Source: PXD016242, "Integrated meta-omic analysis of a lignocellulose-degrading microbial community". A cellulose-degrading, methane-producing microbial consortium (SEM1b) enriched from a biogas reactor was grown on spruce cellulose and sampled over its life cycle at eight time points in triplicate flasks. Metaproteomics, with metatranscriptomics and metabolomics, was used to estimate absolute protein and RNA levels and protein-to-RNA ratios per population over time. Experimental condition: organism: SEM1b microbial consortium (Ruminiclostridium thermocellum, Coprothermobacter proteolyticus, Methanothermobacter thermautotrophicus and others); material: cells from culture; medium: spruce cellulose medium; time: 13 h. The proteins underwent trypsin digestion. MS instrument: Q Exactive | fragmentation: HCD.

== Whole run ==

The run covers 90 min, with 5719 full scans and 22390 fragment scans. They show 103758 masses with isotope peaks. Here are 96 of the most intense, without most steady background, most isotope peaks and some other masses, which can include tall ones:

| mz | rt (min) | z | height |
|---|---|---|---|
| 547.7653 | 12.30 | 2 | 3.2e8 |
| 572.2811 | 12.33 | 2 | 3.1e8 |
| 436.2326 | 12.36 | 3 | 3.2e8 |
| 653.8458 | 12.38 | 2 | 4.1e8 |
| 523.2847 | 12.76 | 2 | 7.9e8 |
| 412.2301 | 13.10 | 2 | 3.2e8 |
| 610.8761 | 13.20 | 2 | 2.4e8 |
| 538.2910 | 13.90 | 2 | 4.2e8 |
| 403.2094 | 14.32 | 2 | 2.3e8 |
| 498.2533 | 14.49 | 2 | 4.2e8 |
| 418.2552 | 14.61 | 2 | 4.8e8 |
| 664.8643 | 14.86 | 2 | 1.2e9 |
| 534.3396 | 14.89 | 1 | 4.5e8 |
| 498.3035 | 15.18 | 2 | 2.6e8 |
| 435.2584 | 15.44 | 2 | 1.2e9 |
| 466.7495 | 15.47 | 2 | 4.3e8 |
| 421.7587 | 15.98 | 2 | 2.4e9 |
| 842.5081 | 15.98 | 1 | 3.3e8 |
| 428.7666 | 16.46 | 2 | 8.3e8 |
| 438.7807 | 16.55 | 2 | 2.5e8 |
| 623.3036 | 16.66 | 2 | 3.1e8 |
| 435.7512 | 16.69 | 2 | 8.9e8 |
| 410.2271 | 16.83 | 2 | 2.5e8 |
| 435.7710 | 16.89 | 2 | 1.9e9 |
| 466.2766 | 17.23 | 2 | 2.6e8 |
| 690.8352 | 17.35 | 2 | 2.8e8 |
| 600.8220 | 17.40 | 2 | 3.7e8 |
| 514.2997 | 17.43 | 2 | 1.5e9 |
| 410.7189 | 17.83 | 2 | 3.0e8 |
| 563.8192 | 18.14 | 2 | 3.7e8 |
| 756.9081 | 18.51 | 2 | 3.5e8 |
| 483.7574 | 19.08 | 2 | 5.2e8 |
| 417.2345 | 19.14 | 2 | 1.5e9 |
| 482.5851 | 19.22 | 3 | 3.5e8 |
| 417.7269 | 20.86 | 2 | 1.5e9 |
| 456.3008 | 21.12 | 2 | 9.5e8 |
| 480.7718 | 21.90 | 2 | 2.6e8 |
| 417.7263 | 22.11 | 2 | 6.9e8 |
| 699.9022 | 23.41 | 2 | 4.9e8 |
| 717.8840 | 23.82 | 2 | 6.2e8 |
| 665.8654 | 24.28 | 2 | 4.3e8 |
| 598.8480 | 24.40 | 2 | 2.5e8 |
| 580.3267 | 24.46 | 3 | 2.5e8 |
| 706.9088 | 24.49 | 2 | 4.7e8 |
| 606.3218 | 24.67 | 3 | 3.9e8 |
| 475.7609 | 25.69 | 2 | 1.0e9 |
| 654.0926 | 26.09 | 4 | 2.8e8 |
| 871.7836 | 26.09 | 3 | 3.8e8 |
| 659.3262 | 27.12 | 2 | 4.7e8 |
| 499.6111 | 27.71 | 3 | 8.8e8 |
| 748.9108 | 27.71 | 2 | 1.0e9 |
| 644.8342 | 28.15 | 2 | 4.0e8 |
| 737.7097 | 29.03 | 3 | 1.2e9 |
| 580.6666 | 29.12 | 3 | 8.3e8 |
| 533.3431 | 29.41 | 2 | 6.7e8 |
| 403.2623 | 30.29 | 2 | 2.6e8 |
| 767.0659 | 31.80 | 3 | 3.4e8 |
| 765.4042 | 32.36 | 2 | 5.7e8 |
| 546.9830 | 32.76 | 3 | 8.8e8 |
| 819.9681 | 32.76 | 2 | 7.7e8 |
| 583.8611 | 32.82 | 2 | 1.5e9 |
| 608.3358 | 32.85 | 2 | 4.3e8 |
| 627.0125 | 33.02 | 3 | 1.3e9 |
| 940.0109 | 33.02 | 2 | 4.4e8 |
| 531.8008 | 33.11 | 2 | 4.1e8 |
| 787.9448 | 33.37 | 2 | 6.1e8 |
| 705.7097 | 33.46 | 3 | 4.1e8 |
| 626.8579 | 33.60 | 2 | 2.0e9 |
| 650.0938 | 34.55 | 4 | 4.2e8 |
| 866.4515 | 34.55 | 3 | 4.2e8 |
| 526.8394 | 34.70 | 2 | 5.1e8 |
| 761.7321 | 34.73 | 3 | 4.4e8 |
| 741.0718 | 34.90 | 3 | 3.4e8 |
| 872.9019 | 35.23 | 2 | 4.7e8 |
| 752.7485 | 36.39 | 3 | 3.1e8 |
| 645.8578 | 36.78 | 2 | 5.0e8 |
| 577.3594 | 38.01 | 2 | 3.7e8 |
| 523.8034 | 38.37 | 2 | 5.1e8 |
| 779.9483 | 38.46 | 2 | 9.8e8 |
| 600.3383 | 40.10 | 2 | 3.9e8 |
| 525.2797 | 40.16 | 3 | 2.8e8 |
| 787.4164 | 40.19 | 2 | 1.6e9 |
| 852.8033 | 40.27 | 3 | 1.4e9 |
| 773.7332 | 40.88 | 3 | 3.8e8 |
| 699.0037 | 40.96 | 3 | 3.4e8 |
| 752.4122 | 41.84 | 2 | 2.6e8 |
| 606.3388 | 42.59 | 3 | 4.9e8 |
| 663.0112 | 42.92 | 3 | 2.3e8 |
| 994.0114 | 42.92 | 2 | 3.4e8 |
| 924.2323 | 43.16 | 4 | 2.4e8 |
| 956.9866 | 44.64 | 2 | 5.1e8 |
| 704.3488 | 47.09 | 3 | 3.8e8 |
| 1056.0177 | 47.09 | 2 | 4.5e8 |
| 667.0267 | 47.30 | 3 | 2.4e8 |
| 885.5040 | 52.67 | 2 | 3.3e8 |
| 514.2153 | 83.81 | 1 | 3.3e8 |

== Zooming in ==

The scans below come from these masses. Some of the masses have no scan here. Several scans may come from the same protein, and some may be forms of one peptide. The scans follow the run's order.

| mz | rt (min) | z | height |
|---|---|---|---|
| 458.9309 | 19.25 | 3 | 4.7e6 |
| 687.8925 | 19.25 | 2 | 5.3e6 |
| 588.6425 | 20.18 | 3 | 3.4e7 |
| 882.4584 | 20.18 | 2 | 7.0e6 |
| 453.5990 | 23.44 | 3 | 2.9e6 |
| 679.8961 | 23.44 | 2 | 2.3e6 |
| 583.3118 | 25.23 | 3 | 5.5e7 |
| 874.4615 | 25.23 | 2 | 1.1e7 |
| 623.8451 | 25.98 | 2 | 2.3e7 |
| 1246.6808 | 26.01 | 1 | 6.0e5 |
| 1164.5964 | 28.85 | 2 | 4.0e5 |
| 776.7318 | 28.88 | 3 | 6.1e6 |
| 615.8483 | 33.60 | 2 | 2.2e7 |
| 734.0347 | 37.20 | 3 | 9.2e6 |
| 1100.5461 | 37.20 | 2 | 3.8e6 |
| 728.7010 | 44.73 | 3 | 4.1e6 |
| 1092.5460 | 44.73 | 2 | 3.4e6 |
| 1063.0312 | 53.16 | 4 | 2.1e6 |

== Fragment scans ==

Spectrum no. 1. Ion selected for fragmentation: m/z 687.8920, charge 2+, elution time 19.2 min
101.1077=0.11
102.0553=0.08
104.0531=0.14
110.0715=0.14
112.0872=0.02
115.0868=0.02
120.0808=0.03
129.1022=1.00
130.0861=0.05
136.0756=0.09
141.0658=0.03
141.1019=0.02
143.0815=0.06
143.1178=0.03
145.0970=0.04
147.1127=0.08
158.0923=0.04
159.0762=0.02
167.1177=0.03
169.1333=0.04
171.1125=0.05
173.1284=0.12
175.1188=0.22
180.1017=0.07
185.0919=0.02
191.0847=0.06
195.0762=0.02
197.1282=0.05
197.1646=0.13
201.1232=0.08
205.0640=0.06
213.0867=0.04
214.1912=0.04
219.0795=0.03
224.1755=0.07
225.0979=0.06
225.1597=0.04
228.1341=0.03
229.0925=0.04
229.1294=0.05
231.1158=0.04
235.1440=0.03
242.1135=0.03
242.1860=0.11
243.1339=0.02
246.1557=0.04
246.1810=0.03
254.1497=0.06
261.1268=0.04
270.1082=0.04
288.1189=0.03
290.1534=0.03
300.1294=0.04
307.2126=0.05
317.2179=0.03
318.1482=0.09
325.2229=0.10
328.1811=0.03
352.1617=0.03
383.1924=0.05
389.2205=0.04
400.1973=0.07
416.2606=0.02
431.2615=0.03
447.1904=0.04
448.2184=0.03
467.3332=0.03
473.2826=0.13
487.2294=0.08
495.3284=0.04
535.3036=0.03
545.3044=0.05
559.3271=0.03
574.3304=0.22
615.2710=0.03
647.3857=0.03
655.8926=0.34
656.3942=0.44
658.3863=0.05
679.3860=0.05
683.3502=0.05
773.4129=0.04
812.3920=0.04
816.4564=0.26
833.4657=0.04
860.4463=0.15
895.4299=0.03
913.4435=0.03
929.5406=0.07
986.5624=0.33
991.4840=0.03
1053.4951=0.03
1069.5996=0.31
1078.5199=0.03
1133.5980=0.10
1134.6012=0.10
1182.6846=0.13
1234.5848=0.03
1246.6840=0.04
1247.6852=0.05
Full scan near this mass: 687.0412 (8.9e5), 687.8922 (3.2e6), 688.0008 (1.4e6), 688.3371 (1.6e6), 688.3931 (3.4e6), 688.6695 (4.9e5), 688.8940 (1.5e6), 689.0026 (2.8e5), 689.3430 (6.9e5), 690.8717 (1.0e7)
Peak labels:
- 101.1077: a1
- 102.0553: immonium E
- 104.0531: immonium M
- 112.0872: immonium R-NH3
- 158.0923: y1-NH3
- 175.1188: y1
- 214.1912: a2
- 224.1755: b2-H2O
- 225.1597: b2-NH3
- 228.1341: GGI internal
- 229.1294: y2-NH3
- 242.1860: b2
- 246.1557: y2
- 318.1482: LM[+15.9949]G internal
- 325.2229: b3-CH4SO
- 389.2205: b3
- 416.2606: y4
- 447.1904: M[+15.9949]GLE internal
- 473.2826: y5
- 495.3284: b5-CH4SO
- 559.3271: b5
- 574.3304: y6
- 655.8926: p-CH4SO 2+
- 656.3942: p-CH4SO 2+ iso1
- 816.4564: y8
- 929.5406: y9
- 986.5624: y10
- 1069.5996: y11-CH4SO
- 1133.5980: y11
- 1134.6012: y11 iso1
- 1182.6846: y12-CH4SO
- 1246.6840: y12
- 1247.6852: y12 iso1
Leading candidate: KLM[+15.9949]GLEITGGIAR
Match probability: 0.99
Lower-ranked matches: none
From: Aminomethyltransferase (gcvT, B5Y9D5, Coprothermobacter proteolyticus)

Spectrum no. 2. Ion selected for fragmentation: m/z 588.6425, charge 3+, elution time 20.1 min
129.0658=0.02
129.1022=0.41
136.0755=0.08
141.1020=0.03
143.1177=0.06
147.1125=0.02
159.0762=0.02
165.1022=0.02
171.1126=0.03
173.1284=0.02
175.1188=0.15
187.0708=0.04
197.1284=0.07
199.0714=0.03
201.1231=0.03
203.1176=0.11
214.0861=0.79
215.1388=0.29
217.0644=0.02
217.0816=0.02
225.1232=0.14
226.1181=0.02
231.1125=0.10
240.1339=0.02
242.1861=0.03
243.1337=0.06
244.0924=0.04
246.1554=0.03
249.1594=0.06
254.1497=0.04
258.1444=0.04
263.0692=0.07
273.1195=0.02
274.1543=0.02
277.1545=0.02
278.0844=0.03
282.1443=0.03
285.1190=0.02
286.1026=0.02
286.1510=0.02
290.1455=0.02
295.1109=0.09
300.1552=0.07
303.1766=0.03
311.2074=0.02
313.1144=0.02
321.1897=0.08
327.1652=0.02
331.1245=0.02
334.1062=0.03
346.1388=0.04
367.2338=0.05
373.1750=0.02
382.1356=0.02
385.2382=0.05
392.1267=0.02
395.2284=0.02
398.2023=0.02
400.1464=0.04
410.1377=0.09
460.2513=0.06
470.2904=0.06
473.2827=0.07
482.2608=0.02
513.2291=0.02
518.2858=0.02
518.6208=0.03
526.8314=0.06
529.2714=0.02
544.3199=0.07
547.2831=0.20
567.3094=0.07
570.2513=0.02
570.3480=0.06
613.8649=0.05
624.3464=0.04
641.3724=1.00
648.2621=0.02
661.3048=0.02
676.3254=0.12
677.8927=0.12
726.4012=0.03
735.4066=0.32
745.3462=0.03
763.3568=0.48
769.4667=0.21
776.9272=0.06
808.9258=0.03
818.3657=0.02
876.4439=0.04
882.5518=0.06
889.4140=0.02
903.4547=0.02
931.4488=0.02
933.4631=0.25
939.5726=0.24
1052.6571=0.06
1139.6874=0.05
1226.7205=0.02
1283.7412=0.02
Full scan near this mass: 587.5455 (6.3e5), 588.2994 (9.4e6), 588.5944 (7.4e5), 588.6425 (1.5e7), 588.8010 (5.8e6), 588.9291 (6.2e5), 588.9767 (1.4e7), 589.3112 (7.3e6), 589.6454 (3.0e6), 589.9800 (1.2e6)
Peak labels:
- 175.1188: y1
- 226.1181: PAG internal
- 231.1125: b2-CH4SO
- 240.1339: SLG-H2O internal
- 244.0924: DAG internal
- 246.1554: y2
- 258.1444: SLG internal
- 286.1510: y3-NH3
- 295.1109: b2
- 303.1766: y3
- 321.1897: y7 2+
- 331.1245: DAGS internal
- 334.1062: M[+15.9949]DA internal
- 346.1388: b3-CH4SO
- 385.2382: y8 2+
- 392.1267: b3-H2O
- 410.1377: b3
- 470.2904: y10 2+
- 473.2827: y5
- 526.8314: y11 2+
- 544.3199: y6
- 567.3094: p-CH4SO 3+
- 570.3480: y12 2+
- 613.8649: y13 2+
- 624.3464: y7-NH3
- 641.3724: y7
- 648.2621: b7-CH4SO
- 677.8927: y15 2+
- 726.4012: y16-H2O 2+
- 735.4066: y16 2+
- 769.4667: y8
- 776.9272: y17-CH4SO 2+
- 808.9258: y17 2+
- 818.3657: b9-CH4SO
- 882.5518: y9
- 931.4488: b10-CH4SO
- 939.5726: y10
- 1052.6571: y11
- 1139.6874: y12
- 1226.7205: y13
- 1283.7412: y14
Leading candidate: FM[+15.9949]DAGSSLGLKPAGLGAR
Match probability: 0.99
Lower-ranked matches: none
From: Aminomethyltransferase (gcvT, B5Y9D5, Coprothermobacter proteolyticus)

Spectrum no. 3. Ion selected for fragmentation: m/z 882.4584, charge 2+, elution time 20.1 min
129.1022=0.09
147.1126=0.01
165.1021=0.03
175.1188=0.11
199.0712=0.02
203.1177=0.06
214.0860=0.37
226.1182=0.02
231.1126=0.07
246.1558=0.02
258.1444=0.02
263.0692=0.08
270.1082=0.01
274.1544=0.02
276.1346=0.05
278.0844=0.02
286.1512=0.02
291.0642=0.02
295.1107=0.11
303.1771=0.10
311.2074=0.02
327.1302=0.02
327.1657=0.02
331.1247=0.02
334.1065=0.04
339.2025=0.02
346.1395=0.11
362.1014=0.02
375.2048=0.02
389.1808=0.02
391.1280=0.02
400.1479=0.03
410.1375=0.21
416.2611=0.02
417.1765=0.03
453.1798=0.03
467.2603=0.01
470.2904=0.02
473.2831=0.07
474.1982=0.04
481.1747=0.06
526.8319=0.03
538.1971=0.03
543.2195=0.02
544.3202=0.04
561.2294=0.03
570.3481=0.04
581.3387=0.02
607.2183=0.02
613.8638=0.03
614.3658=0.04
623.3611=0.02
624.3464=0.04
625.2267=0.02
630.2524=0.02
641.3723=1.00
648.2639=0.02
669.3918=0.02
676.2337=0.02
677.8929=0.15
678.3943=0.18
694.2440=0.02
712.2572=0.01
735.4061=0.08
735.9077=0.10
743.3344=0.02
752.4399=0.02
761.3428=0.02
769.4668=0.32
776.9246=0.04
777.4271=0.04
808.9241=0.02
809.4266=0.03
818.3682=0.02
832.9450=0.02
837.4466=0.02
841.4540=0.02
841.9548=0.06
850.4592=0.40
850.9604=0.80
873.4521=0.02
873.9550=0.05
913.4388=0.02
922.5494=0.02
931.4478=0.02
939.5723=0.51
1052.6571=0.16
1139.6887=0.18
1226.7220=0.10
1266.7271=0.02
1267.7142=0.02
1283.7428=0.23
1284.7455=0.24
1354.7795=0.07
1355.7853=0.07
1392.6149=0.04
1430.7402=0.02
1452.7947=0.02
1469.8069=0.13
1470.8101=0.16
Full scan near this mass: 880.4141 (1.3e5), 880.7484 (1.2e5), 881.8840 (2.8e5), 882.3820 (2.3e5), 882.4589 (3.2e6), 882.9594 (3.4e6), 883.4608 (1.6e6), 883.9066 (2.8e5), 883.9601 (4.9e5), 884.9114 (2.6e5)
Same neutral mass as scan 2, in a different charge state and at about the same time. The peaks in common include scan 2's y12, y12 2+, y13, y13 2+, y14, y15 2+, y16 2+ and y17 2+.
Peak labels:
- 175.1188: y1
- 226.1182: PAG internal
- 231.1126: b2-CH4SO
- 246.1558: y2
- 258.1444: SLG internal
- 263.0692: M[+15.9949]D internal
- 286.1512: y3-NH3
- 295.1107: b2
- 303.1771: y3
- 331.1247: DAGS internal
- 334.1065: M[+15.9949]DA internal
- 339.2025: PAGL internal
- 346.1395: b3-CH4SO
- 391.1280: M[+15.9949]DAG internal
- 410.1375: b3
- 416.2611: y4
- 417.1765: b4-CH4SO
- 453.1798: a4
- 467.2603: PAGLGA internal
- 470.2904: y10 2+
- 473.2831: y5
- 474.1982: b5-CH4SO
- 481.1747: b4
- 526.8319: y11 2+
- 538.1971: b5
- 544.3202: y6
- 561.2294: b6-CH4SO
- 570.3481: y12 2+
- 607.2183: b6-H2O
- 613.8638: y13 2+
- 614.3658: y13 2+ iso1
- 624.3464: y7-NH3
- 625.2267: b6
- 641.3723: y7
- 648.2639: b7-CH4SO
- 677.8929: y15 2+
- 678.3943: y15 2+ iso1
- 694.2440: b7-H2O
- 712.2572: b7
- 735.4061: y16 2+
- 735.9077: y16 2+ iso1
- 752.4399: y8-NH3
- 761.3428: b8-CH4SO
- 769.4668: y8
- 776.9246: y17-CH4SO 2+
- 777.4271: y17-CH4SO 2+ iso1
- 808.9241: y17 2+
- 809.4266: y17 2+ iso1
- 818.3682: b9-CH4SO
- 850.4592: p-CH4SO 2+
- 850.9604: p-CH4SO 2+ iso1
- 873.4521: p-H2O 2+
- 922.5494: y10-NH3
- 931.4478: b10-CH4SO
- 939.5723: y10
- 1052.6571: y11
- 1139.6887: y12
- 1226.7220: y13
- 1283.7428: y14
- 1284.7455: y14 iso1
- 1354.7795: y15
- 1355.7853: y15 iso1
- 1469.8069: y16
- 1470.8101: y16 iso1
Leading candidate: FM[+15.9949]DAGSSLGLKPAGLGAR
Match probability: 0.99
Lower-ranked matches: none
From: Aminomethyltransferase (gcvT, B5Y9D5, Coprothermobacter proteolyticus)

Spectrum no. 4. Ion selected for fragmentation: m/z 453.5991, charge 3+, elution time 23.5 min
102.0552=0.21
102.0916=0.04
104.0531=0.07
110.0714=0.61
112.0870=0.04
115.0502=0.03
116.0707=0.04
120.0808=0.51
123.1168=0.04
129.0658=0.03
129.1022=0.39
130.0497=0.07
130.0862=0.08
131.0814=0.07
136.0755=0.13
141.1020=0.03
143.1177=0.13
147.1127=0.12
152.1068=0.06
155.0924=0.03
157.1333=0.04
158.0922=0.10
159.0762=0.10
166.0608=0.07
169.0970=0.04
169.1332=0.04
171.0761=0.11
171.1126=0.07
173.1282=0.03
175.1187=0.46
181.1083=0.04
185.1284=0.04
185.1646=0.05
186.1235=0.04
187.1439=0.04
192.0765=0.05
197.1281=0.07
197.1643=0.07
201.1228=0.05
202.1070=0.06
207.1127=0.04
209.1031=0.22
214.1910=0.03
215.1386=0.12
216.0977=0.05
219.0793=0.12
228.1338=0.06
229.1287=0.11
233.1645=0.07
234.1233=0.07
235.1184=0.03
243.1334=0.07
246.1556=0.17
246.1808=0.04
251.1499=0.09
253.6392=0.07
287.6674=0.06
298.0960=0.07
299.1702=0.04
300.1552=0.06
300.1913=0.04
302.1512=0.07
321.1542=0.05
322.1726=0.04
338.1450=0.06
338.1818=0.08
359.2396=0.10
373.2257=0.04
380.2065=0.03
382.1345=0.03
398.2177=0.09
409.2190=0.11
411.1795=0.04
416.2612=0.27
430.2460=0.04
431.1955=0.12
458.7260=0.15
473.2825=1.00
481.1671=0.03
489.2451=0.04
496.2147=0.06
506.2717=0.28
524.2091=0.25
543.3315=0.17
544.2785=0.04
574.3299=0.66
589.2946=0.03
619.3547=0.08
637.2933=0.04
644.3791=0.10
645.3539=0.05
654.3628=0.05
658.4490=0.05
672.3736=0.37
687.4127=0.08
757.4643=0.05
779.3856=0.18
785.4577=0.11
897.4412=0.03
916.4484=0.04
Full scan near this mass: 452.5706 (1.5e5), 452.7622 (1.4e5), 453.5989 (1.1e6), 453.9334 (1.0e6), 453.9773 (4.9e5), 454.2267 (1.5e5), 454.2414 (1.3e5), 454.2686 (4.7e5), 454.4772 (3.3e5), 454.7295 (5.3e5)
Relative to scan 1, the neutral mass is about 15.99 Da lighter. Recurring here: that scan's y1, y2, y4, y5 and y6. Moved by the same mass: that scan's b3 to 373.2257, b5 to 543.3315.
Peak labels:
- 102.0552: immonium E
- 104.0531: immonium M
- 112.0870: immonium R-NH3
- 158.0922: y1-NH3
- 175.1187: y1
- 207.1127: b4-NH3 2+
- 214.1910: a2
- 216.0977: TGG internal
- 228.1338: GGI internal
- 229.1287: y2-NH3
- 246.1556: y2
- 287.6674: y6 2+
- 299.1702: GGIA internal
- 300.1552: GLE internal
- 302.1512: LMG internal
- 359.2396: y3
- 373.2257: b3
- 416.2612: y4
- 430.2460: b4
- 431.1955: MGLE internal
- 473.2825: y5
- 543.3315: b5
- 574.3299: y6
- 644.3791: a6
- 654.3628: b6-H2O
- 672.3736: b6
- 687.4127: y7
- 757.4643: a7
- 785.4577: b7
Leading candidate: KLMGLEITGGIAR
Match probability: 0.99
Lower-ranked matches: none
From: Aminomethyltransferase (gcvT, B5Y9D5, Coprothermobacter proteolyticus)
Probable second peptide in the scan: AHEDAIFLHC[+57.0215]LPAYR, charge 4, m/z 453.98; its peaks: b2 209.1031, b3 338.1450, y2 338.1818, y3 409.2190, y4 506.2717, b5 524.2091, y5 619.3547, b6 637.2933, y6 779.3856, b8 897.4412, y7 916.4484

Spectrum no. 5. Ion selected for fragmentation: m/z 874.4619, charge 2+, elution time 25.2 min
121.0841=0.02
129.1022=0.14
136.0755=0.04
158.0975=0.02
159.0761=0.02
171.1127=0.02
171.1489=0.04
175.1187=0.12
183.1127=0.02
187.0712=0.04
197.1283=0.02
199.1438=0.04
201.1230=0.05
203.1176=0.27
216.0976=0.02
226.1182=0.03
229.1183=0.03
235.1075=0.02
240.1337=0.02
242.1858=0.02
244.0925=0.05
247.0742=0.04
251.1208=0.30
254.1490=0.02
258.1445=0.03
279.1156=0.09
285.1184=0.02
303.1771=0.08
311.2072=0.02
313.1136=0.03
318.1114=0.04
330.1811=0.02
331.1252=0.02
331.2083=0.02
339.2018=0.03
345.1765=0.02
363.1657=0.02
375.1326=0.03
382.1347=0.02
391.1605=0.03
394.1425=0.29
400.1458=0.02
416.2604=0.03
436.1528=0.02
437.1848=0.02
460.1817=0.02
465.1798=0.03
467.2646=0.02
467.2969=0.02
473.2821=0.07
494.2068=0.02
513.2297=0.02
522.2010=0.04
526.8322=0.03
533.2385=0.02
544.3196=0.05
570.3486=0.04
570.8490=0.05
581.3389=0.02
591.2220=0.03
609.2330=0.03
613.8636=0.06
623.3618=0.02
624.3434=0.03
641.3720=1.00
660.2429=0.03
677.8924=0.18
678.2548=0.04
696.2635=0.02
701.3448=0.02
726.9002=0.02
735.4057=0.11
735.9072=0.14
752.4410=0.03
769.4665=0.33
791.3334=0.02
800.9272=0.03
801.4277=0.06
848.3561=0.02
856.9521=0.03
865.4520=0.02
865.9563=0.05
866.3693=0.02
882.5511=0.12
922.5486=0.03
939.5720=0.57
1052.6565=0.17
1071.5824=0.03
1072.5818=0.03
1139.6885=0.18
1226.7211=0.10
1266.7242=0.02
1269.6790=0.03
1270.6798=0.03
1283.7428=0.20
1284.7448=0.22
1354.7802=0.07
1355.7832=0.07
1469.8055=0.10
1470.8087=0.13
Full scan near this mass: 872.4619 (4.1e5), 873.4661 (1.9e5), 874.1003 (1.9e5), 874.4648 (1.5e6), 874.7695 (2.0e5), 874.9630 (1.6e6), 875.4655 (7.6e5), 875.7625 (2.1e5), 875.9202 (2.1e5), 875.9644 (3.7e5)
Compared with scan 3, this peptide measures about 15.99 Da lighter. The peaks in common include that scan's y12 2+, y13, y13 2+, y14, y15, y15 2+, y16 and y16 2+. Shifted by that mass: that scan's b2 to 279.1156, b3 to 394.1425, b4 to 465.1798, b5 to 522.2010, b6 to 609.2330.
Peak labels:
- 159.0761: DA-CO internal
- 171.1127: LG internal
- 175.1187: y1
- 183.1127: SL-H2O internal
- 187.0712: DA internal
- 201.1230: SL internal
- 216.0976: AGS internal
- 226.1182: PAG internal
- 240.1337: SLG-H2O internal
- 242.1858: LK internal
- 244.0925: DAG internal
- 247.0742: MD internal
- 251.1208: a2
- 258.1445: SLG internal
- 279.1156: b2
- 303.1771: y3
- 318.1114: MDA internal
- 331.1252: DAGS internal
- 339.2018: PAGL internal
- 345.1765: GSSL internal
- 375.1326: MDAG internal
- 394.1425: b3
- 416.2604: y4
- 437.1848: a4
- 465.1798: b4
- 473.2821: y5
- 494.2068: a5
- 522.2010: b5
- 526.8322: y11 2+
- 544.3196: y6
- 570.3486: y12 2+
- 570.8490: y12 2+ iso1
- 591.2220: b6-H2O
- 609.2330: b6
- 613.8636: y13 2+
- 624.3434: y7-NH3
- 641.3720: y7
- 677.8924: y15 2+
- 678.2548: b7-H2O
- 696.2635: b7
- 726.9002: y16-NH3 2+
- 735.4057: y16 2+
- 735.9072: y16 2+ iso1
- 752.4410: y8-NH3
- 769.4665: y8
- 791.3334: b8-H2O
- 800.9272: y17 2+
- 801.4277: y17 2+ iso1
- 848.3561: b9-H2O
- 865.4520: p-H2O 2+
- 866.3693: b9
- 882.5511: y9
- 922.5486: y10-NH3
- 939.5720: y10
- 1052.6565: y11
- 1139.6885: y12
- 1226.7211: y13
- 1266.7242: y14-NH3
- 1283.7428: y14
- 1284.7448: y14 iso1
- 1354.7802: y15
- 1355.7832: y15 iso1
- 1469.8055: y16
- 1470.8087: y16 iso1
Leading candidate: FMDAGSSLGLKPAGLGAR
Match probability: 0.99
Lower-ranked matches: none
From: Aminomethyltransferase (gcvT, B5Y9D5, Coprothermobacter proteolyticus)

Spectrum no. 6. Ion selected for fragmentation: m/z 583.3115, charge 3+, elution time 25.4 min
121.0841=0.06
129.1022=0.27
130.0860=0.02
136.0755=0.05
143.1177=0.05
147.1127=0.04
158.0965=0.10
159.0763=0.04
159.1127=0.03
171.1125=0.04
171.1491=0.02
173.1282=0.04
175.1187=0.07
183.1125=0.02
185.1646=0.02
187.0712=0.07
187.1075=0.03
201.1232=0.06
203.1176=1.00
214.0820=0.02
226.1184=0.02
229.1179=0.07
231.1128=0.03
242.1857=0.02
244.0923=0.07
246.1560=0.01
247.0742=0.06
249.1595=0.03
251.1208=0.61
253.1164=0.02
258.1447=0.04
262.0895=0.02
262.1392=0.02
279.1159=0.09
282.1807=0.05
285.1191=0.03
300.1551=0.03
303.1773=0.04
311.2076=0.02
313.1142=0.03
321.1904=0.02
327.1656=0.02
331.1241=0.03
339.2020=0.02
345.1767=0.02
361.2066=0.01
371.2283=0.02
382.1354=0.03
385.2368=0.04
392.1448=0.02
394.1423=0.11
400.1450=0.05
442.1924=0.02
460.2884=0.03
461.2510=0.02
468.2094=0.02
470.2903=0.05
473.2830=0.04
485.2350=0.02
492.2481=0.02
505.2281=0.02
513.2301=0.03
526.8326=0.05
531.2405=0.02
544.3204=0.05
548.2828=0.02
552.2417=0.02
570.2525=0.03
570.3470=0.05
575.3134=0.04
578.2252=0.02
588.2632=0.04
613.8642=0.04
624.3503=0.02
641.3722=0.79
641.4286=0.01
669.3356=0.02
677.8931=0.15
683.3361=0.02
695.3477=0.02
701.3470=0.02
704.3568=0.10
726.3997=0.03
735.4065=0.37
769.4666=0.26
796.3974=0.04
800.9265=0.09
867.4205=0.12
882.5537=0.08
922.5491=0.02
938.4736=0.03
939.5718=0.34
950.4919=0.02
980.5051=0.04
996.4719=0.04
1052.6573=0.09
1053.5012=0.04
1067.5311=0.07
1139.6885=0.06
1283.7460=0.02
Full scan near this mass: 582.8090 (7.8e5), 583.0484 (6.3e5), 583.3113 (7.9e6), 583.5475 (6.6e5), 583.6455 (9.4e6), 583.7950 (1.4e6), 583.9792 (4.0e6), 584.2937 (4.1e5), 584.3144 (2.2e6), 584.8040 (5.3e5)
The same neutral mass as scan 5, in a different charge state and at about the same time. Recurring here: that scan's y11 2+, y12, y12 2+, y13 2+, y14, y15 2+, y16 2+ and y17 2+.
Peak labels:
- 143.1177: LG-CO internal
- 159.0763: DA-CO internal
- 171.1125: LG internal
- 173.1282: SL-CO internal
- 175.1187: y1
- 183.1125: SL-H2O internal
- 187.0712: DA internal
- 201.1232: SL internal
- 226.1184: PAG internal
- 242.1857: LK internal
- 244.0923: DAG internal
- 246.1560: y2
- 247.0742: MD internal
- 251.1208: a2
- 258.1447: SLG internal
- 279.1159: b2
- 303.1773: y3
- 321.1904: y7 2+
- 331.1241: DAGS internal
- 339.2020: PAGL internal
- 345.1767: GSSL internal
- 371.2283: SLGL internal
- 385.2368: y8 2+
- 394.1423: b3
- 470.2903: y10 2+
- 473.2830: y5
- 526.8326: y11 2+
- 544.3204: y6
- 570.3470: y12 2+
- 613.8642: y13 2+
- 624.3503: y7-NH3
- 641.3722: y7
- 677.8931: y15 2+
- 726.3997: y16-H2O 2+
- 735.4065: y16 2+
- 769.4666: y8
- 800.9265: y17 2+
- 882.5537: y9
- 922.5491: y10-NH3
- 939.5718: y10
- 1052.6573: y11
- 1139.6885: y12
- 1283.7460: y14
Leading candidate: FMDAGSSLGLKPAGLGAR
Match probability: 0.99
Lower-ranked matches: none
From: Aminomethyltransferase (gcvT, B5Y9D5, Coprothermobacter proteolyticus)
Probable second peptide in the scan: IDAATFSWQK, charge 2, m/z 583.80; its peaks: y1 147.1127, b2 229.1179, b3 300.1551, y3 461.2510, y4 548.2828, y5 695.3477, y6 796.3974, y8 938.4736, y9 1053.5012

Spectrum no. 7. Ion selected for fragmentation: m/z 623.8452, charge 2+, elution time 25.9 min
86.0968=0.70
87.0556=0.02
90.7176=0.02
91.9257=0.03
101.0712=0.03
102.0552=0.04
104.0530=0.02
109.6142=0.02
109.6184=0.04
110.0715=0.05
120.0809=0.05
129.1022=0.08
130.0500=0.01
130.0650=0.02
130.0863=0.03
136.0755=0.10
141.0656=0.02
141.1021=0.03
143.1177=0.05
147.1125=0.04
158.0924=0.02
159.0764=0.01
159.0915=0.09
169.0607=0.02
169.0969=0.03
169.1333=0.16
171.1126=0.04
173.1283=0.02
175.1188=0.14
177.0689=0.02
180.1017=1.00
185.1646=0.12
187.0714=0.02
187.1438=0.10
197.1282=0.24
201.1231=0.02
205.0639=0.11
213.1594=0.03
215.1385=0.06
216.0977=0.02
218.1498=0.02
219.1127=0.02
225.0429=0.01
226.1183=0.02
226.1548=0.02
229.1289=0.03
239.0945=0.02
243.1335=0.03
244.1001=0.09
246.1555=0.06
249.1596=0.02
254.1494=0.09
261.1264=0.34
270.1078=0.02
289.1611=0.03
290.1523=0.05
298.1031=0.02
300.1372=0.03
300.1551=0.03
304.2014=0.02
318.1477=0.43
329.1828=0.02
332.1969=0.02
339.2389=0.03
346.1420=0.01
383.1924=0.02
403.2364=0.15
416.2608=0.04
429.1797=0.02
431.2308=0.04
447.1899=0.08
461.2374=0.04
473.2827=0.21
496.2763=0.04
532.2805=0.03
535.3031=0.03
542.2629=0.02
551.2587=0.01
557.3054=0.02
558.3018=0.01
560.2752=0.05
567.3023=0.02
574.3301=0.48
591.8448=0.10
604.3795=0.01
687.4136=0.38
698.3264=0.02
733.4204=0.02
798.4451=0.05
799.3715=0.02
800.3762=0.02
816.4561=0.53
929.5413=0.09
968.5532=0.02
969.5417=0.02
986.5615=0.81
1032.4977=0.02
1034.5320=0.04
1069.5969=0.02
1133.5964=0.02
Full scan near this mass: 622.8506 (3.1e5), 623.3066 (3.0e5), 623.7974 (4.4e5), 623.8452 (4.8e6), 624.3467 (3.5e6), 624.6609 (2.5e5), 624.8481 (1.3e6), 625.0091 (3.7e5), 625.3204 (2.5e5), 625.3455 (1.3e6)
Relative to scan 1, the neutral mass is about 128.09 Da lighter. The peaks in common include scan 1's y2, y4, y5, y6, y8, y9, y10 and y11. Moved by the same mass: scan 1's b3 to 261.1264 (b2 here), b5 to 431.2308 (b4 here).
Peak labels:
- 86.0968: immonium L/I
- 102.0552: immonium E
- 104.0530: immonium M
- 141.0656: TG-H2O internal
- 143.1177: GL-CO internal
- 158.0924: y1-NH3
- 159.0764: TG internal
- 171.1126: GL internal
- 175.1188: y1
- 177.0689: M[+15.9949]G-CO internal
- 187.1438: IT-CO internal
- 197.1282: b2-CH4SO
- 205.0639: M[+15.9949]G internal
- 215.1385: IT internal
- 216.0977: TGG internal
- 229.1289: y2-NH3
- 243.1335: LE internal
- 246.1555: y2
- 254.1494: b3-CH4SO
- 261.1264: b2
- 290.1523: a3
- 300.1372: b3-H2O
- 300.1551: GLE internal
- 318.1477: b3
- 329.1828: ITGG internal
- 403.2364: a4
- 416.2608: y4
- 431.2308: b4
- 447.1899: M[+15.9949]GLE internal
- 473.2827: y5
- 496.2763: b5-CH4SO
- 532.2805: a5
- 535.3031: y11-CH4SO 2+
- 542.2629: b5-H2O
- 557.3054: y6-NH3
- 558.3018: y11-H2O 2+
- 560.2752: b5
- 567.3023: y11 2+
- 574.3301: y6
- 591.8448: p-CH4SO 2+
- 687.4136: y7
- 798.4451: y8-H2O
- 816.4561: y8
- 929.5413: y9
- 968.5532: y10-H2O
- 969.5417: y10-NH3
- 986.5615: y10
- 1069.5969: y11-CH4SO
- 1133.5964: y11
Leading candidate: LM[+15.9949]GLEITGGIAR
Match probability: 0.99
Lower-ranked matches: none
From: Aminomethyltransferase (gcvT, B5Y9D5, Coprothermobacter proteolyticus)

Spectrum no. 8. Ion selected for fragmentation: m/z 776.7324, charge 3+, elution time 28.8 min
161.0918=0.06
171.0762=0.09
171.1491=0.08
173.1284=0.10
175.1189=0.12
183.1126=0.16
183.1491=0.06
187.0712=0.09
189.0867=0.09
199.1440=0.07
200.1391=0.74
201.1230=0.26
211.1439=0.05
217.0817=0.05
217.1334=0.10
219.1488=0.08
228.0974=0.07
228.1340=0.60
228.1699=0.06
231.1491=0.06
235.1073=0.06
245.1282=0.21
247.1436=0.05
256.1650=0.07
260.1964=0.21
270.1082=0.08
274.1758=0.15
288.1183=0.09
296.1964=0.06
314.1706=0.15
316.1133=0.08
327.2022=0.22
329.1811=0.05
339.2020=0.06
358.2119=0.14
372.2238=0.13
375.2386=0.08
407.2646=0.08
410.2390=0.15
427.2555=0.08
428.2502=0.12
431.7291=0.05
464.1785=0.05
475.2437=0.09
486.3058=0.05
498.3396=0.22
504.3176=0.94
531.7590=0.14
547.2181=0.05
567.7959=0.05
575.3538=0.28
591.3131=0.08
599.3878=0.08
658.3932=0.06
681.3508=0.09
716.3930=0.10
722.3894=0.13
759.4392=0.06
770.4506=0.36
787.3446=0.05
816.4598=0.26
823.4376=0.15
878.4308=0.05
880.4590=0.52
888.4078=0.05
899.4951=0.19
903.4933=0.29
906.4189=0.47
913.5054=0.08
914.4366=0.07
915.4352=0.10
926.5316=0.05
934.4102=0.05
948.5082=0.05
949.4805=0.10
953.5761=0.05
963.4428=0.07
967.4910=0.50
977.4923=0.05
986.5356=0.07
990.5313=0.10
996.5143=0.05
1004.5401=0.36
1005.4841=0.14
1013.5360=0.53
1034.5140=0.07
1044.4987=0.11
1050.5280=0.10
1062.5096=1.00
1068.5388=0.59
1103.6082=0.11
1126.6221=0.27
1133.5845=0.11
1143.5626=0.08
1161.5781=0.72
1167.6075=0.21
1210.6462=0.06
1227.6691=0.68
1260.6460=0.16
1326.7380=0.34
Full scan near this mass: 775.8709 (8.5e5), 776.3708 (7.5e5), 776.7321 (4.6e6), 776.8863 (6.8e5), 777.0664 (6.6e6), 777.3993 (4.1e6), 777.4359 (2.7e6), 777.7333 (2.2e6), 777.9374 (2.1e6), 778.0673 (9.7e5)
Peak labels:
- 161.0918: TS-CO internal
- 171.0762: TS-H2O internal
- 171.1491: VV-CO internal
- 173.1284: VT-CO internal
- 183.1126: VT-H2O internal
- 187.0712: EG internal
- 189.0867: TS internal
- 199.1440: VV internal
- 201.1230: VT internal
- 211.1439: b2-NH3
- 217.0817: SE internal
- 217.1334: PF-CO internal
- 219.1488: VF-CO internal
- 228.1699: b2
- 235.1073: FS internal
- 245.1282: PF internal
- 247.1436: VF internal
- 256.1650: VGV internal
- 260.1964: y2
- 316.1133: EGE internal
- 358.2119: b3-NH3
- 375.2386: b3
- 407.2646: y3
- 431.7291: y8-H2O 2+
- 475.2437: y9-H2O 2+
- 486.3058: y4-H2O
- 504.3176: y4
- 531.7590: b10 2+
- 575.3538: y5
- 591.3131: b5
- 658.3932: y6-CH4SO
- 681.3508: b13 2+
- 722.3894: y6
- 759.4392: y7-CH4SO
- 816.4598: y8-CH4SO
- 823.4376: y7
- 878.4308: a8
- 880.4590: y8
- 888.4078: b8-H2O
- 903.4933: y9-CH4SO
- 906.4189: b8
- 949.4805: y9-H2O
- 967.4910: y9
- 977.4923: a9
- 1004.5401: y10-CH4SO
- 1005.4841: b9
- 1034.5140: a10
- 1044.4987: b10-H2O
- 1050.5280: y10-H2O
- 1062.5096: b10
- 1068.5388: y10
- 1103.6082: y11-CH4SO
- 1133.5845: a11
- 1143.5626: b11-H2O
- 1161.5781: b11
- 1167.6075: y11
- 1260.6460: b12
Leading candidate: KVFSEGEEVGVVTSGTM[+15.9949]APFLK
Match probability: 0.99
Lower-ranked matches: none
From: Aminomethyltransferase (gcvT, B5Y9D5, Coprothermobacter proteolyticus)

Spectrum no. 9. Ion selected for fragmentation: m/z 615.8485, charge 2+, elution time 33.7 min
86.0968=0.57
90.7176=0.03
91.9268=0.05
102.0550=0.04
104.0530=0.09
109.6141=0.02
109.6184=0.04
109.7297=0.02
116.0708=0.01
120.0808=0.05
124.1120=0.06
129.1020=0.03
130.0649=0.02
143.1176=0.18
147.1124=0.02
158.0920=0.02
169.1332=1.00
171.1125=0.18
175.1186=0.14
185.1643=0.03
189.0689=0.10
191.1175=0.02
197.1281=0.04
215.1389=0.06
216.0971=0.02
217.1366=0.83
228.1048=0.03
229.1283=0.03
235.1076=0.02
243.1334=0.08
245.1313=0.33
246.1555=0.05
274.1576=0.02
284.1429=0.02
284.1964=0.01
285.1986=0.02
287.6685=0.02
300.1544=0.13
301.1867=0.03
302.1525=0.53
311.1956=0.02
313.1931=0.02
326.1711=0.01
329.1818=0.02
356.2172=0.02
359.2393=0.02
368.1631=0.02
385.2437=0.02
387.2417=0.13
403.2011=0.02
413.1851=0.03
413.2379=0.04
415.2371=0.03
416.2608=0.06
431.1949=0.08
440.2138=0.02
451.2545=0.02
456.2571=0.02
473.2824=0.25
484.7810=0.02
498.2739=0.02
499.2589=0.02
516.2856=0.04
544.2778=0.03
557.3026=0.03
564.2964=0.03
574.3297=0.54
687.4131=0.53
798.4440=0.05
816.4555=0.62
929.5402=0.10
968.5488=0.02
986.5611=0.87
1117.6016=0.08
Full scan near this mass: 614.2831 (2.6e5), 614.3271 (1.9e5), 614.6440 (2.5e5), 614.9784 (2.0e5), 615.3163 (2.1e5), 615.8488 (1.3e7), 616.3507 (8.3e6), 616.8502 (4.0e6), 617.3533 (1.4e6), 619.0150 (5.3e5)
Relative to scan 7, this peptide measures about 15.99 Da lighter. Recurring here: that scan's y2, y4, y5, y6, y7, y8, y9 and y10. Shifted by that mass: that scan's b2 to 245.1313, b3 to 302.1525, b4 to 415.2371, b5 to 544.2778, y11 to 1117.6016.
Peak labels:
- 86.0968: immonium L/I
- 102.0550: immonium E
- 104.0530: immonium M
- 143.1176: GL-CO internal
- 158.0920: y1-NH3
- 171.1125: GL internal
- 175.1186: y1
- 189.0689: MG internal
- 197.1281: IT-H2O internal
- 215.1389: IT internal
- 216.0971: TGG internal
- 217.1366: a2
- 229.1283: y2-NH3
- 243.1334: LE internal
- 245.1313: b2
- 246.1555: y2
- 274.1576: a3
- 284.1429: b3-H2O
- 287.6685: y6 2+
- 300.1544: GLE internal
- 302.1525: b3
- 329.1818: ITGG internal
- 356.2172: LEI internal
- 359.2393: y3
- 387.2417: a4
- 413.2379: GLEI internal
- 415.2371: b4
- 416.2608: y4
- 431.1949: MGLE internal
- 456.2571: y5-NH3
- 473.2824: y5
- 484.7810: y10-H2O 2+
- 516.2856: a5
- 544.2778: b5
- 557.3026: y6-NH3
- 574.3297: y6
- 687.4131: y7
- 798.4440: y8-H2O
- 816.4555: y8
- 929.5402: y9
- 968.5488: y10-H2O
- 986.5611: y10
- 1117.6016: y11
Leading candidate: LMGLEITGGIAR
Match probability: 0.99
Lower-ranked matches: none
From: Aminomethyltransferase (gcvT, B5Y9D5, Coprothermobacter proteolyticus)

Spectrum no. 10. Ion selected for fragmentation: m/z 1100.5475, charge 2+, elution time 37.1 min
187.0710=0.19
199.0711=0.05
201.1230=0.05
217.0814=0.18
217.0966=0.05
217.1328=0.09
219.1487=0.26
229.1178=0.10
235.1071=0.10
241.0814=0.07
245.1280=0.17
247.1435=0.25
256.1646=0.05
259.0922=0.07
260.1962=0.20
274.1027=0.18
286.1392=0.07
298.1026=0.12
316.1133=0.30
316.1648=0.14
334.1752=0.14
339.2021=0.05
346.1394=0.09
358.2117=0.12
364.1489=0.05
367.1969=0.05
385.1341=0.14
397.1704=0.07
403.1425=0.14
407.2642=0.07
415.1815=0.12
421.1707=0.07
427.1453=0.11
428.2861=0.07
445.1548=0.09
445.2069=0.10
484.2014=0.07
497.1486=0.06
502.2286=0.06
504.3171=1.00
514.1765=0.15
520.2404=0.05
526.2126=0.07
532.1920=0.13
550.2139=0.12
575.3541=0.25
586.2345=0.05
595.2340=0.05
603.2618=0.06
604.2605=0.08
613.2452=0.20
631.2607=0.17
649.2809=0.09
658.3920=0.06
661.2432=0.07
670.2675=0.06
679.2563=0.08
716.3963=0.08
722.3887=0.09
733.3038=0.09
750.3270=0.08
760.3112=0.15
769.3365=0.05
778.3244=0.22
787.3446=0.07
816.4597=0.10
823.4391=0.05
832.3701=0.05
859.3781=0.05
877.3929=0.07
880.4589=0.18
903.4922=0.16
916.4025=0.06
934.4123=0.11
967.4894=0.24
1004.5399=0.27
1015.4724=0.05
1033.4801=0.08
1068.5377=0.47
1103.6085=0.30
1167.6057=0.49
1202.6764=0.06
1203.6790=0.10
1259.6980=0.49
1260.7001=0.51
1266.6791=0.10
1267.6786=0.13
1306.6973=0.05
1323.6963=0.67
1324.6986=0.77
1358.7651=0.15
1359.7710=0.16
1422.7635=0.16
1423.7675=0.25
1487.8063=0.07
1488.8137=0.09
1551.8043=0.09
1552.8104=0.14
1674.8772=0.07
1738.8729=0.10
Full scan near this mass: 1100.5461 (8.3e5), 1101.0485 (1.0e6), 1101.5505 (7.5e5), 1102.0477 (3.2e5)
Against scan 8, the neutral mass is about 128.09 Da lighter. Shared peaks include scan 8's y4, y5, y6, y7, y8, y9, y10 and y11. Shifted by that mass: that scan's b3 to 247.1435 (b2 here), b8 to 778.3244 (b7 here), b9 to 877.3929 (b8 here), b10 to 934.4123 (b9 here), b11 to 1033.4801 (b10 here).
Peak labels:
- 187.0710: EG internal
- 199.0711: SE-H2O internal
- 201.1230: VT internal
- 217.0814: SE internal
- 217.0966: FS-H2O internal
- 217.1328: PF-CO internal
- 219.1487: a2
- 229.1178: EV internal
- 235.1071: FS internal
- 241.0814: EE-H2O internal
- 245.1280: PF internal
- 247.1435: b2
- 256.1646: VGV internal
- 259.0922: EE internal
- 260.1962: y2
- 274.1027: SEG internal
- 286.1392: EVG internal
- 298.1026: EGE-H2O internal
- 316.1133: EGE internal
- 316.1648: b3-H2O
- 334.1752: b3
- 346.1394: FSE-H2O internal
- 358.2117: PFL internal
- 364.1489: FSE internal
- 403.1425: SEGE internal
- 407.2642: y3
- 415.1815: GEEV internal
- 421.1707: FSEG internal
- 445.1548: EGEE internal
- 445.2069: b4-H2O
- 502.2286: b5-H2O
- 504.3171: y4
- 520.2404: b5
- 575.3541: y5
- 649.2809: b6
- 658.3920: y6-CH4SO
- 722.3887: y6
- 750.3270: a7
- 760.3112: b7-H2O
- 778.3244: b7
- 816.4597: y8-CH4SO
- 823.4391: y7
- 859.3781: b8-H2O
- 877.3929: b8
- 880.4589: y8
- 903.4922: y9-CH4SO
- 916.4025: b9-H2O
- 934.4123: b9
- 967.4894: y9
- 1004.5399: y10-CH4SO
- 1015.4724: b10-H2O
- 1033.4801: b10
- 1068.5377: y10
- 1103.6085: y11-CH4SO
- 1167.6057: y11
- 1202.6764: y12-CH4SO
- 1259.6980: y13-CH4SO
- 1260.7001: y13-CH4SO iso1
- 1266.6791: y12
- 1267.6786: y12 iso1
- 1323.6963: y13
- 1324.6986: y13 iso1
- 1358.7651: y14-CH4SO
- 1359.7710: y14-CH4SO iso1
- 1422.7635: y14
- 1423.7675: y14 iso1
- 1487.8063: y15-CH4SO
- 1488.8137: y15-CH4SO iso1
- 1551.8043: y15
- 1552.8104: y15 iso1
Leading candidate: VFSEGEEVGVVTSGTM[+15.9949]APFLK
Match probability: 0.99
Lower-ranked matches: none
From: Aminomethyltransferase (gcvT, B5Y9D5, Coprothermobacter proteolyticus)

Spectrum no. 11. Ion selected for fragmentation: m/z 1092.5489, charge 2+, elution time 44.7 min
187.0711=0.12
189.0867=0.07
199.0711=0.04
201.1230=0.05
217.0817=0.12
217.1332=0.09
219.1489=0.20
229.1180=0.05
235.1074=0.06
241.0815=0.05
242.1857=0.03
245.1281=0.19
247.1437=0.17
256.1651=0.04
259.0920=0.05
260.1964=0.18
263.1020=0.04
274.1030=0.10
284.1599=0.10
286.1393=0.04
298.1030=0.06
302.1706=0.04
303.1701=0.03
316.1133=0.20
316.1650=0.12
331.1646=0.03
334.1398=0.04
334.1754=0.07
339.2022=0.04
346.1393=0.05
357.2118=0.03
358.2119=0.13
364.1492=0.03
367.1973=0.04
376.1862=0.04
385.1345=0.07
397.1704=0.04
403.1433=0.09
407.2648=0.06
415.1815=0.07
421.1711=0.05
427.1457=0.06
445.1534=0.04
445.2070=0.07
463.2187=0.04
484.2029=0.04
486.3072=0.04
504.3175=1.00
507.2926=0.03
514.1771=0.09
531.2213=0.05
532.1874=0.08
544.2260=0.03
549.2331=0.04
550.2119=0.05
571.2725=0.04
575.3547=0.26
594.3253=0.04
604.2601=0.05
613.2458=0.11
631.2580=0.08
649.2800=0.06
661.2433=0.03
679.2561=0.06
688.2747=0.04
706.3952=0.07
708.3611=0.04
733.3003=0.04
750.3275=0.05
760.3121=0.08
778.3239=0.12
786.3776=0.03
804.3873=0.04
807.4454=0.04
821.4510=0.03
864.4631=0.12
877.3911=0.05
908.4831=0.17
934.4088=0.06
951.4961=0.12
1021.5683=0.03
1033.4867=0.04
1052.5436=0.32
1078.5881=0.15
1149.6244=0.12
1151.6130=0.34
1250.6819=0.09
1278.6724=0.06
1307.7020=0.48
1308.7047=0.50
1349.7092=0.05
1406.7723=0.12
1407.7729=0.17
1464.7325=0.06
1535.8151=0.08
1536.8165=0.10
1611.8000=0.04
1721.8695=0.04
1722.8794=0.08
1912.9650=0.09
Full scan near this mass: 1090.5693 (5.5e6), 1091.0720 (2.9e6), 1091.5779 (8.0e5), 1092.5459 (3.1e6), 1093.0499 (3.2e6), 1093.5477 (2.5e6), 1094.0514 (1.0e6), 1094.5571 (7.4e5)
Compared with scan 10, this peptide measures about 16.00 Da lighter. Recurring here: that scan's b7, b8, b9, b10, y2, y3, y4 and y5. Shifted by that mass: that scan's y6 to 706.3952, y7 to 807.4454, y8 to 864.4631, y9 to 951.4961, y10 to 1052.5436.
Peak labels:
- 187.0711: EG internal
- 189.0867: TS internal
- 199.0711: SE-H2O internal
- 201.1230: VT internal
- 217.0817: SE internal
- 217.1332: PF-CO internal
- 219.1489: a2
- 229.1180: EV internal
- 235.1074: FS internal
- 241.0815: EE-H2O internal
- 242.1857: y2-H2O
- 245.1281: PF internal
- 247.1437: b2
- 256.1651: VGV internal
- 259.0920: EE internal
- 260.1964: y2
- 274.1030: SEG internal
- 286.1393: EVG internal
- 298.1030: EGE-H2O internal
- 316.1133: EGE internal
- 316.1650: b3-H2O
- 334.1754: b3
- 346.1393: FSE-H2O internal
- 357.2118: GVVT internal
- 358.2119: PFL internal
- 364.1492: FSE internal
- 403.1433: SEGE internal
- 407.2648: y3
- 415.1815: GEEV internal
- 421.1711: FSEG internal
- 445.1534: EGEE internal
- 445.2070: b4-H2O
- 463.2187: b4
- 486.3072: y4-H2O
- 504.3175: y4
- 575.3547: y5
- 649.2800: b6
- 706.3952: y6
- 750.3275: a7
- 760.3121: b7-H2O
- 778.3239: b7
- 807.4454: y7
- 864.4631: y8
- 877.3911: b8
- 934.4088: b9
- 951.4961: y9
- 1033.4867: b10
- 1052.5436: y10
- 1151.6130: y11
- 1250.6819: y12
- 1307.7020: y13
- 1308.7047: y13 iso1
- 1406.7723: y14
- 1407.7729: y14 iso1
- 1535.8151: y15
- 1536.8165: y15 iso1
- 1721.8695: y17
- 1722.8794: y17 iso1
Leading candidate: VFSEGEEVGVVTSGTMAPFLK
Match probability: 0.99
Lower-ranked matches: none
From: Aminomethyltransferase (gcvT, B5Y9D5, Coprothermobacter proteolyticus)

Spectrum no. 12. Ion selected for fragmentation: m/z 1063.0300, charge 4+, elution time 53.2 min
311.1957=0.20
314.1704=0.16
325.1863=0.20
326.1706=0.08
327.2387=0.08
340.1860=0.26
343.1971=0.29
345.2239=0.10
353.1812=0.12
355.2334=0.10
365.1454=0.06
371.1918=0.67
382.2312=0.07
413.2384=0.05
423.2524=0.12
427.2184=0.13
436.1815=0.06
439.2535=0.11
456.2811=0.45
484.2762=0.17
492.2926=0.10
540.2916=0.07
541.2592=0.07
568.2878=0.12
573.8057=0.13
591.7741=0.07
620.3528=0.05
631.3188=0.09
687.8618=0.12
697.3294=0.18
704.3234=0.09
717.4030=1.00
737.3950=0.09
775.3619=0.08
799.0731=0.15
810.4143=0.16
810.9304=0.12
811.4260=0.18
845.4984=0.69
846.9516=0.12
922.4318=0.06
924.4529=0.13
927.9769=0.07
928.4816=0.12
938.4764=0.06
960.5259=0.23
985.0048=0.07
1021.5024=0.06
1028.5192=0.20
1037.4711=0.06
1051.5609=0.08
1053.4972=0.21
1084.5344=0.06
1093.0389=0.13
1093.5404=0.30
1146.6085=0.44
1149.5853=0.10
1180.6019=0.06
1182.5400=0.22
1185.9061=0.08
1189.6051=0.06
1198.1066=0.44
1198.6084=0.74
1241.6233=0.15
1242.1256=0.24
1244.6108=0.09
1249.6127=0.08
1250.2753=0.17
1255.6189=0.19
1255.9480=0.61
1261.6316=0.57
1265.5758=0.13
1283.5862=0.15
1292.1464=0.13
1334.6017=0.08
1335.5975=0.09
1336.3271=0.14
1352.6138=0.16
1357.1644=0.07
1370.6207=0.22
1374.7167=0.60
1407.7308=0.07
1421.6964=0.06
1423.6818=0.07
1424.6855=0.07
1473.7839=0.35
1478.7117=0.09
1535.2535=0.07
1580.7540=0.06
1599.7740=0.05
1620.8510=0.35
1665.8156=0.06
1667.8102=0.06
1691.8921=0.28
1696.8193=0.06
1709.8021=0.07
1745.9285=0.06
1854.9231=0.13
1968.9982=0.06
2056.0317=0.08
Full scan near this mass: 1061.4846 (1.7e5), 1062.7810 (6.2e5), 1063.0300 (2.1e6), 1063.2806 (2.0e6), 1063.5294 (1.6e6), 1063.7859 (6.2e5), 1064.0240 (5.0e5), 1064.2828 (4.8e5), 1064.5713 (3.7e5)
Peak labels:
- 314.1704: b3
- 340.1860: PLE internal
- 343.1971: a4
- 345.2239: y3
- 353.1812: b4-H2O
- 365.1454: SNY internal
- 371.1918: b4
- 423.2524: y7 2+
- 427.2184: SPLE internal
- 436.1815: SNYA internal
- 456.2811: a5
- 484.2762: b5
- 492.2926: y4
- 541.2592: PLESN internal
- 568.2878: PLYGH internal
- 573.8057: y9 2+
- 620.3528: y5
- 631.3188: y10 2+
- 687.8618: y11 2+
- 697.3294: PLYGHE internal
- 704.3234: PLESNY internal
- 717.4030: y6
- 737.3950: y12 2+
- 799.0731: y20 3+
- 810.9304: y13 2+
- 811.4260: y13 2+ iso1
- 845.4984: y7
- 927.9769: y15 2+
- 928.4816: y15 2+ iso1
- 960.5259: y8
- 985.0048: y16 2+
- 1028.5192: y17 2+
- 1051.5609: b10
- 1084.5344: y18-NH3 2+
- 1093.0389: y18 2+
- 1093.5404: y18 2+ iso1
- 1146.6085: y9
- 1149.5853: y19 2+
- 1180.6019: b11
- 1198.1066: y20 2+
- 1198.6084: y20 2+ iso1
- 1241.6233: y21 2+
- 1242.1256: y21 2+ iso1
- 1244.6108: y10-NH3
- 1255.6189: y32 3+
- 1255.9480: y32 3+ iso1
- 1261.6316: y10
- 1292.1464: y22 2+
- 1374.7167: y11
- 1407.7308: b13
- 1473.7839: y12
- 1620.8510: y13
- 1665.8156: b15
- 1667.8102: y28 2+
- 1691.8921: y14
- 1968.9982: y16
- 2056.0317: y17
Leading candidate: IEAGLPLYGHELNEETSPLESNYAFVIDWDKPQFIGR with an M+1 precursor
Match probability: 0.95
Lower-ranked matches: none
From: Aminomethyltransferase (gcvT, B5Y9D5, Coprothermobacter proteolyticus)

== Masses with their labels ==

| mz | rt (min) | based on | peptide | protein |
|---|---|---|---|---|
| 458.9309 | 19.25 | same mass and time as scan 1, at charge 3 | KLM[+15.9949]GLEITGGIAR | gcvT |
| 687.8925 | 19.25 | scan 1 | KLM[+15.9949]GLEITGGIAR | gcvT |
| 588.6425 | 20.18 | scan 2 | FM[+15.9949]DAGSSLGLKPAGLGAR | gcvT |
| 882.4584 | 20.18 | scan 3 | FM[+15.9949]DAGSSLGLKPAGLGAR | gcvT |
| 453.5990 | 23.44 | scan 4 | KLMGLEITGGIAR | gcvT |
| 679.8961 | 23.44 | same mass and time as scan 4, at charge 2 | KLMGLEITGGIAR | gcvT |
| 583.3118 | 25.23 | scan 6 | FMDAGSSLGLKPAGLGAR | gcvT |
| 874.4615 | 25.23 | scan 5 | FMDAGSSLGLKPAGLGAR | gcvT |
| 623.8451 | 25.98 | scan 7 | LM[+15.9949]GLEITGGIAR | gcvT |
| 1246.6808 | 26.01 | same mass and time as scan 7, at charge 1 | LM[+15.9949]GLEITGGIAR | gcvT |
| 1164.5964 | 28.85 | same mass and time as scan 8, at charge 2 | KVFSEGEEVGVVTSGTM[+15.9949]APFLK | gcvT |
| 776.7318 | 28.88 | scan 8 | KVFSEGEEVGVVTSGTM[+15.9949]APFLK | gcvT |
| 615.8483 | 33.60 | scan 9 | LMGLEITGGIAR | gcvT |
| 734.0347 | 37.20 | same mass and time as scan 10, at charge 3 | VFSEGEEVGVVTSGTM[+15.9949]APFLK | gcvT |
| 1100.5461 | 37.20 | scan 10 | VFSEGEEVGVVTSGTM[+15.9949]APFLK | gcvT |
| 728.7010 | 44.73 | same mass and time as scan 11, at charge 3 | VFSEGEEVGVVTSGTMAPFLK | gcvT |
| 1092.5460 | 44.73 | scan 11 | VFSEGEEVGVVTSGTMAPFLK | gcvT |
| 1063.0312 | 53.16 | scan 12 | IEAGLPLYGHELNEETSPLESNYAFVIDWDKPQFIGR with an M+1 precursor | gcvT |

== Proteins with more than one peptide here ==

- Scans 1, 2, 3, 4, 5, 6, 7, 8, 9, 10, 11 and 12: 6 peptides of Aminomethyltransferase (gcvT, B5Y9D5, Coprothermobacter proteolyticus). These scans cover residues 208-225, 230-266, 280-292 and 296-317 of its 361 residues.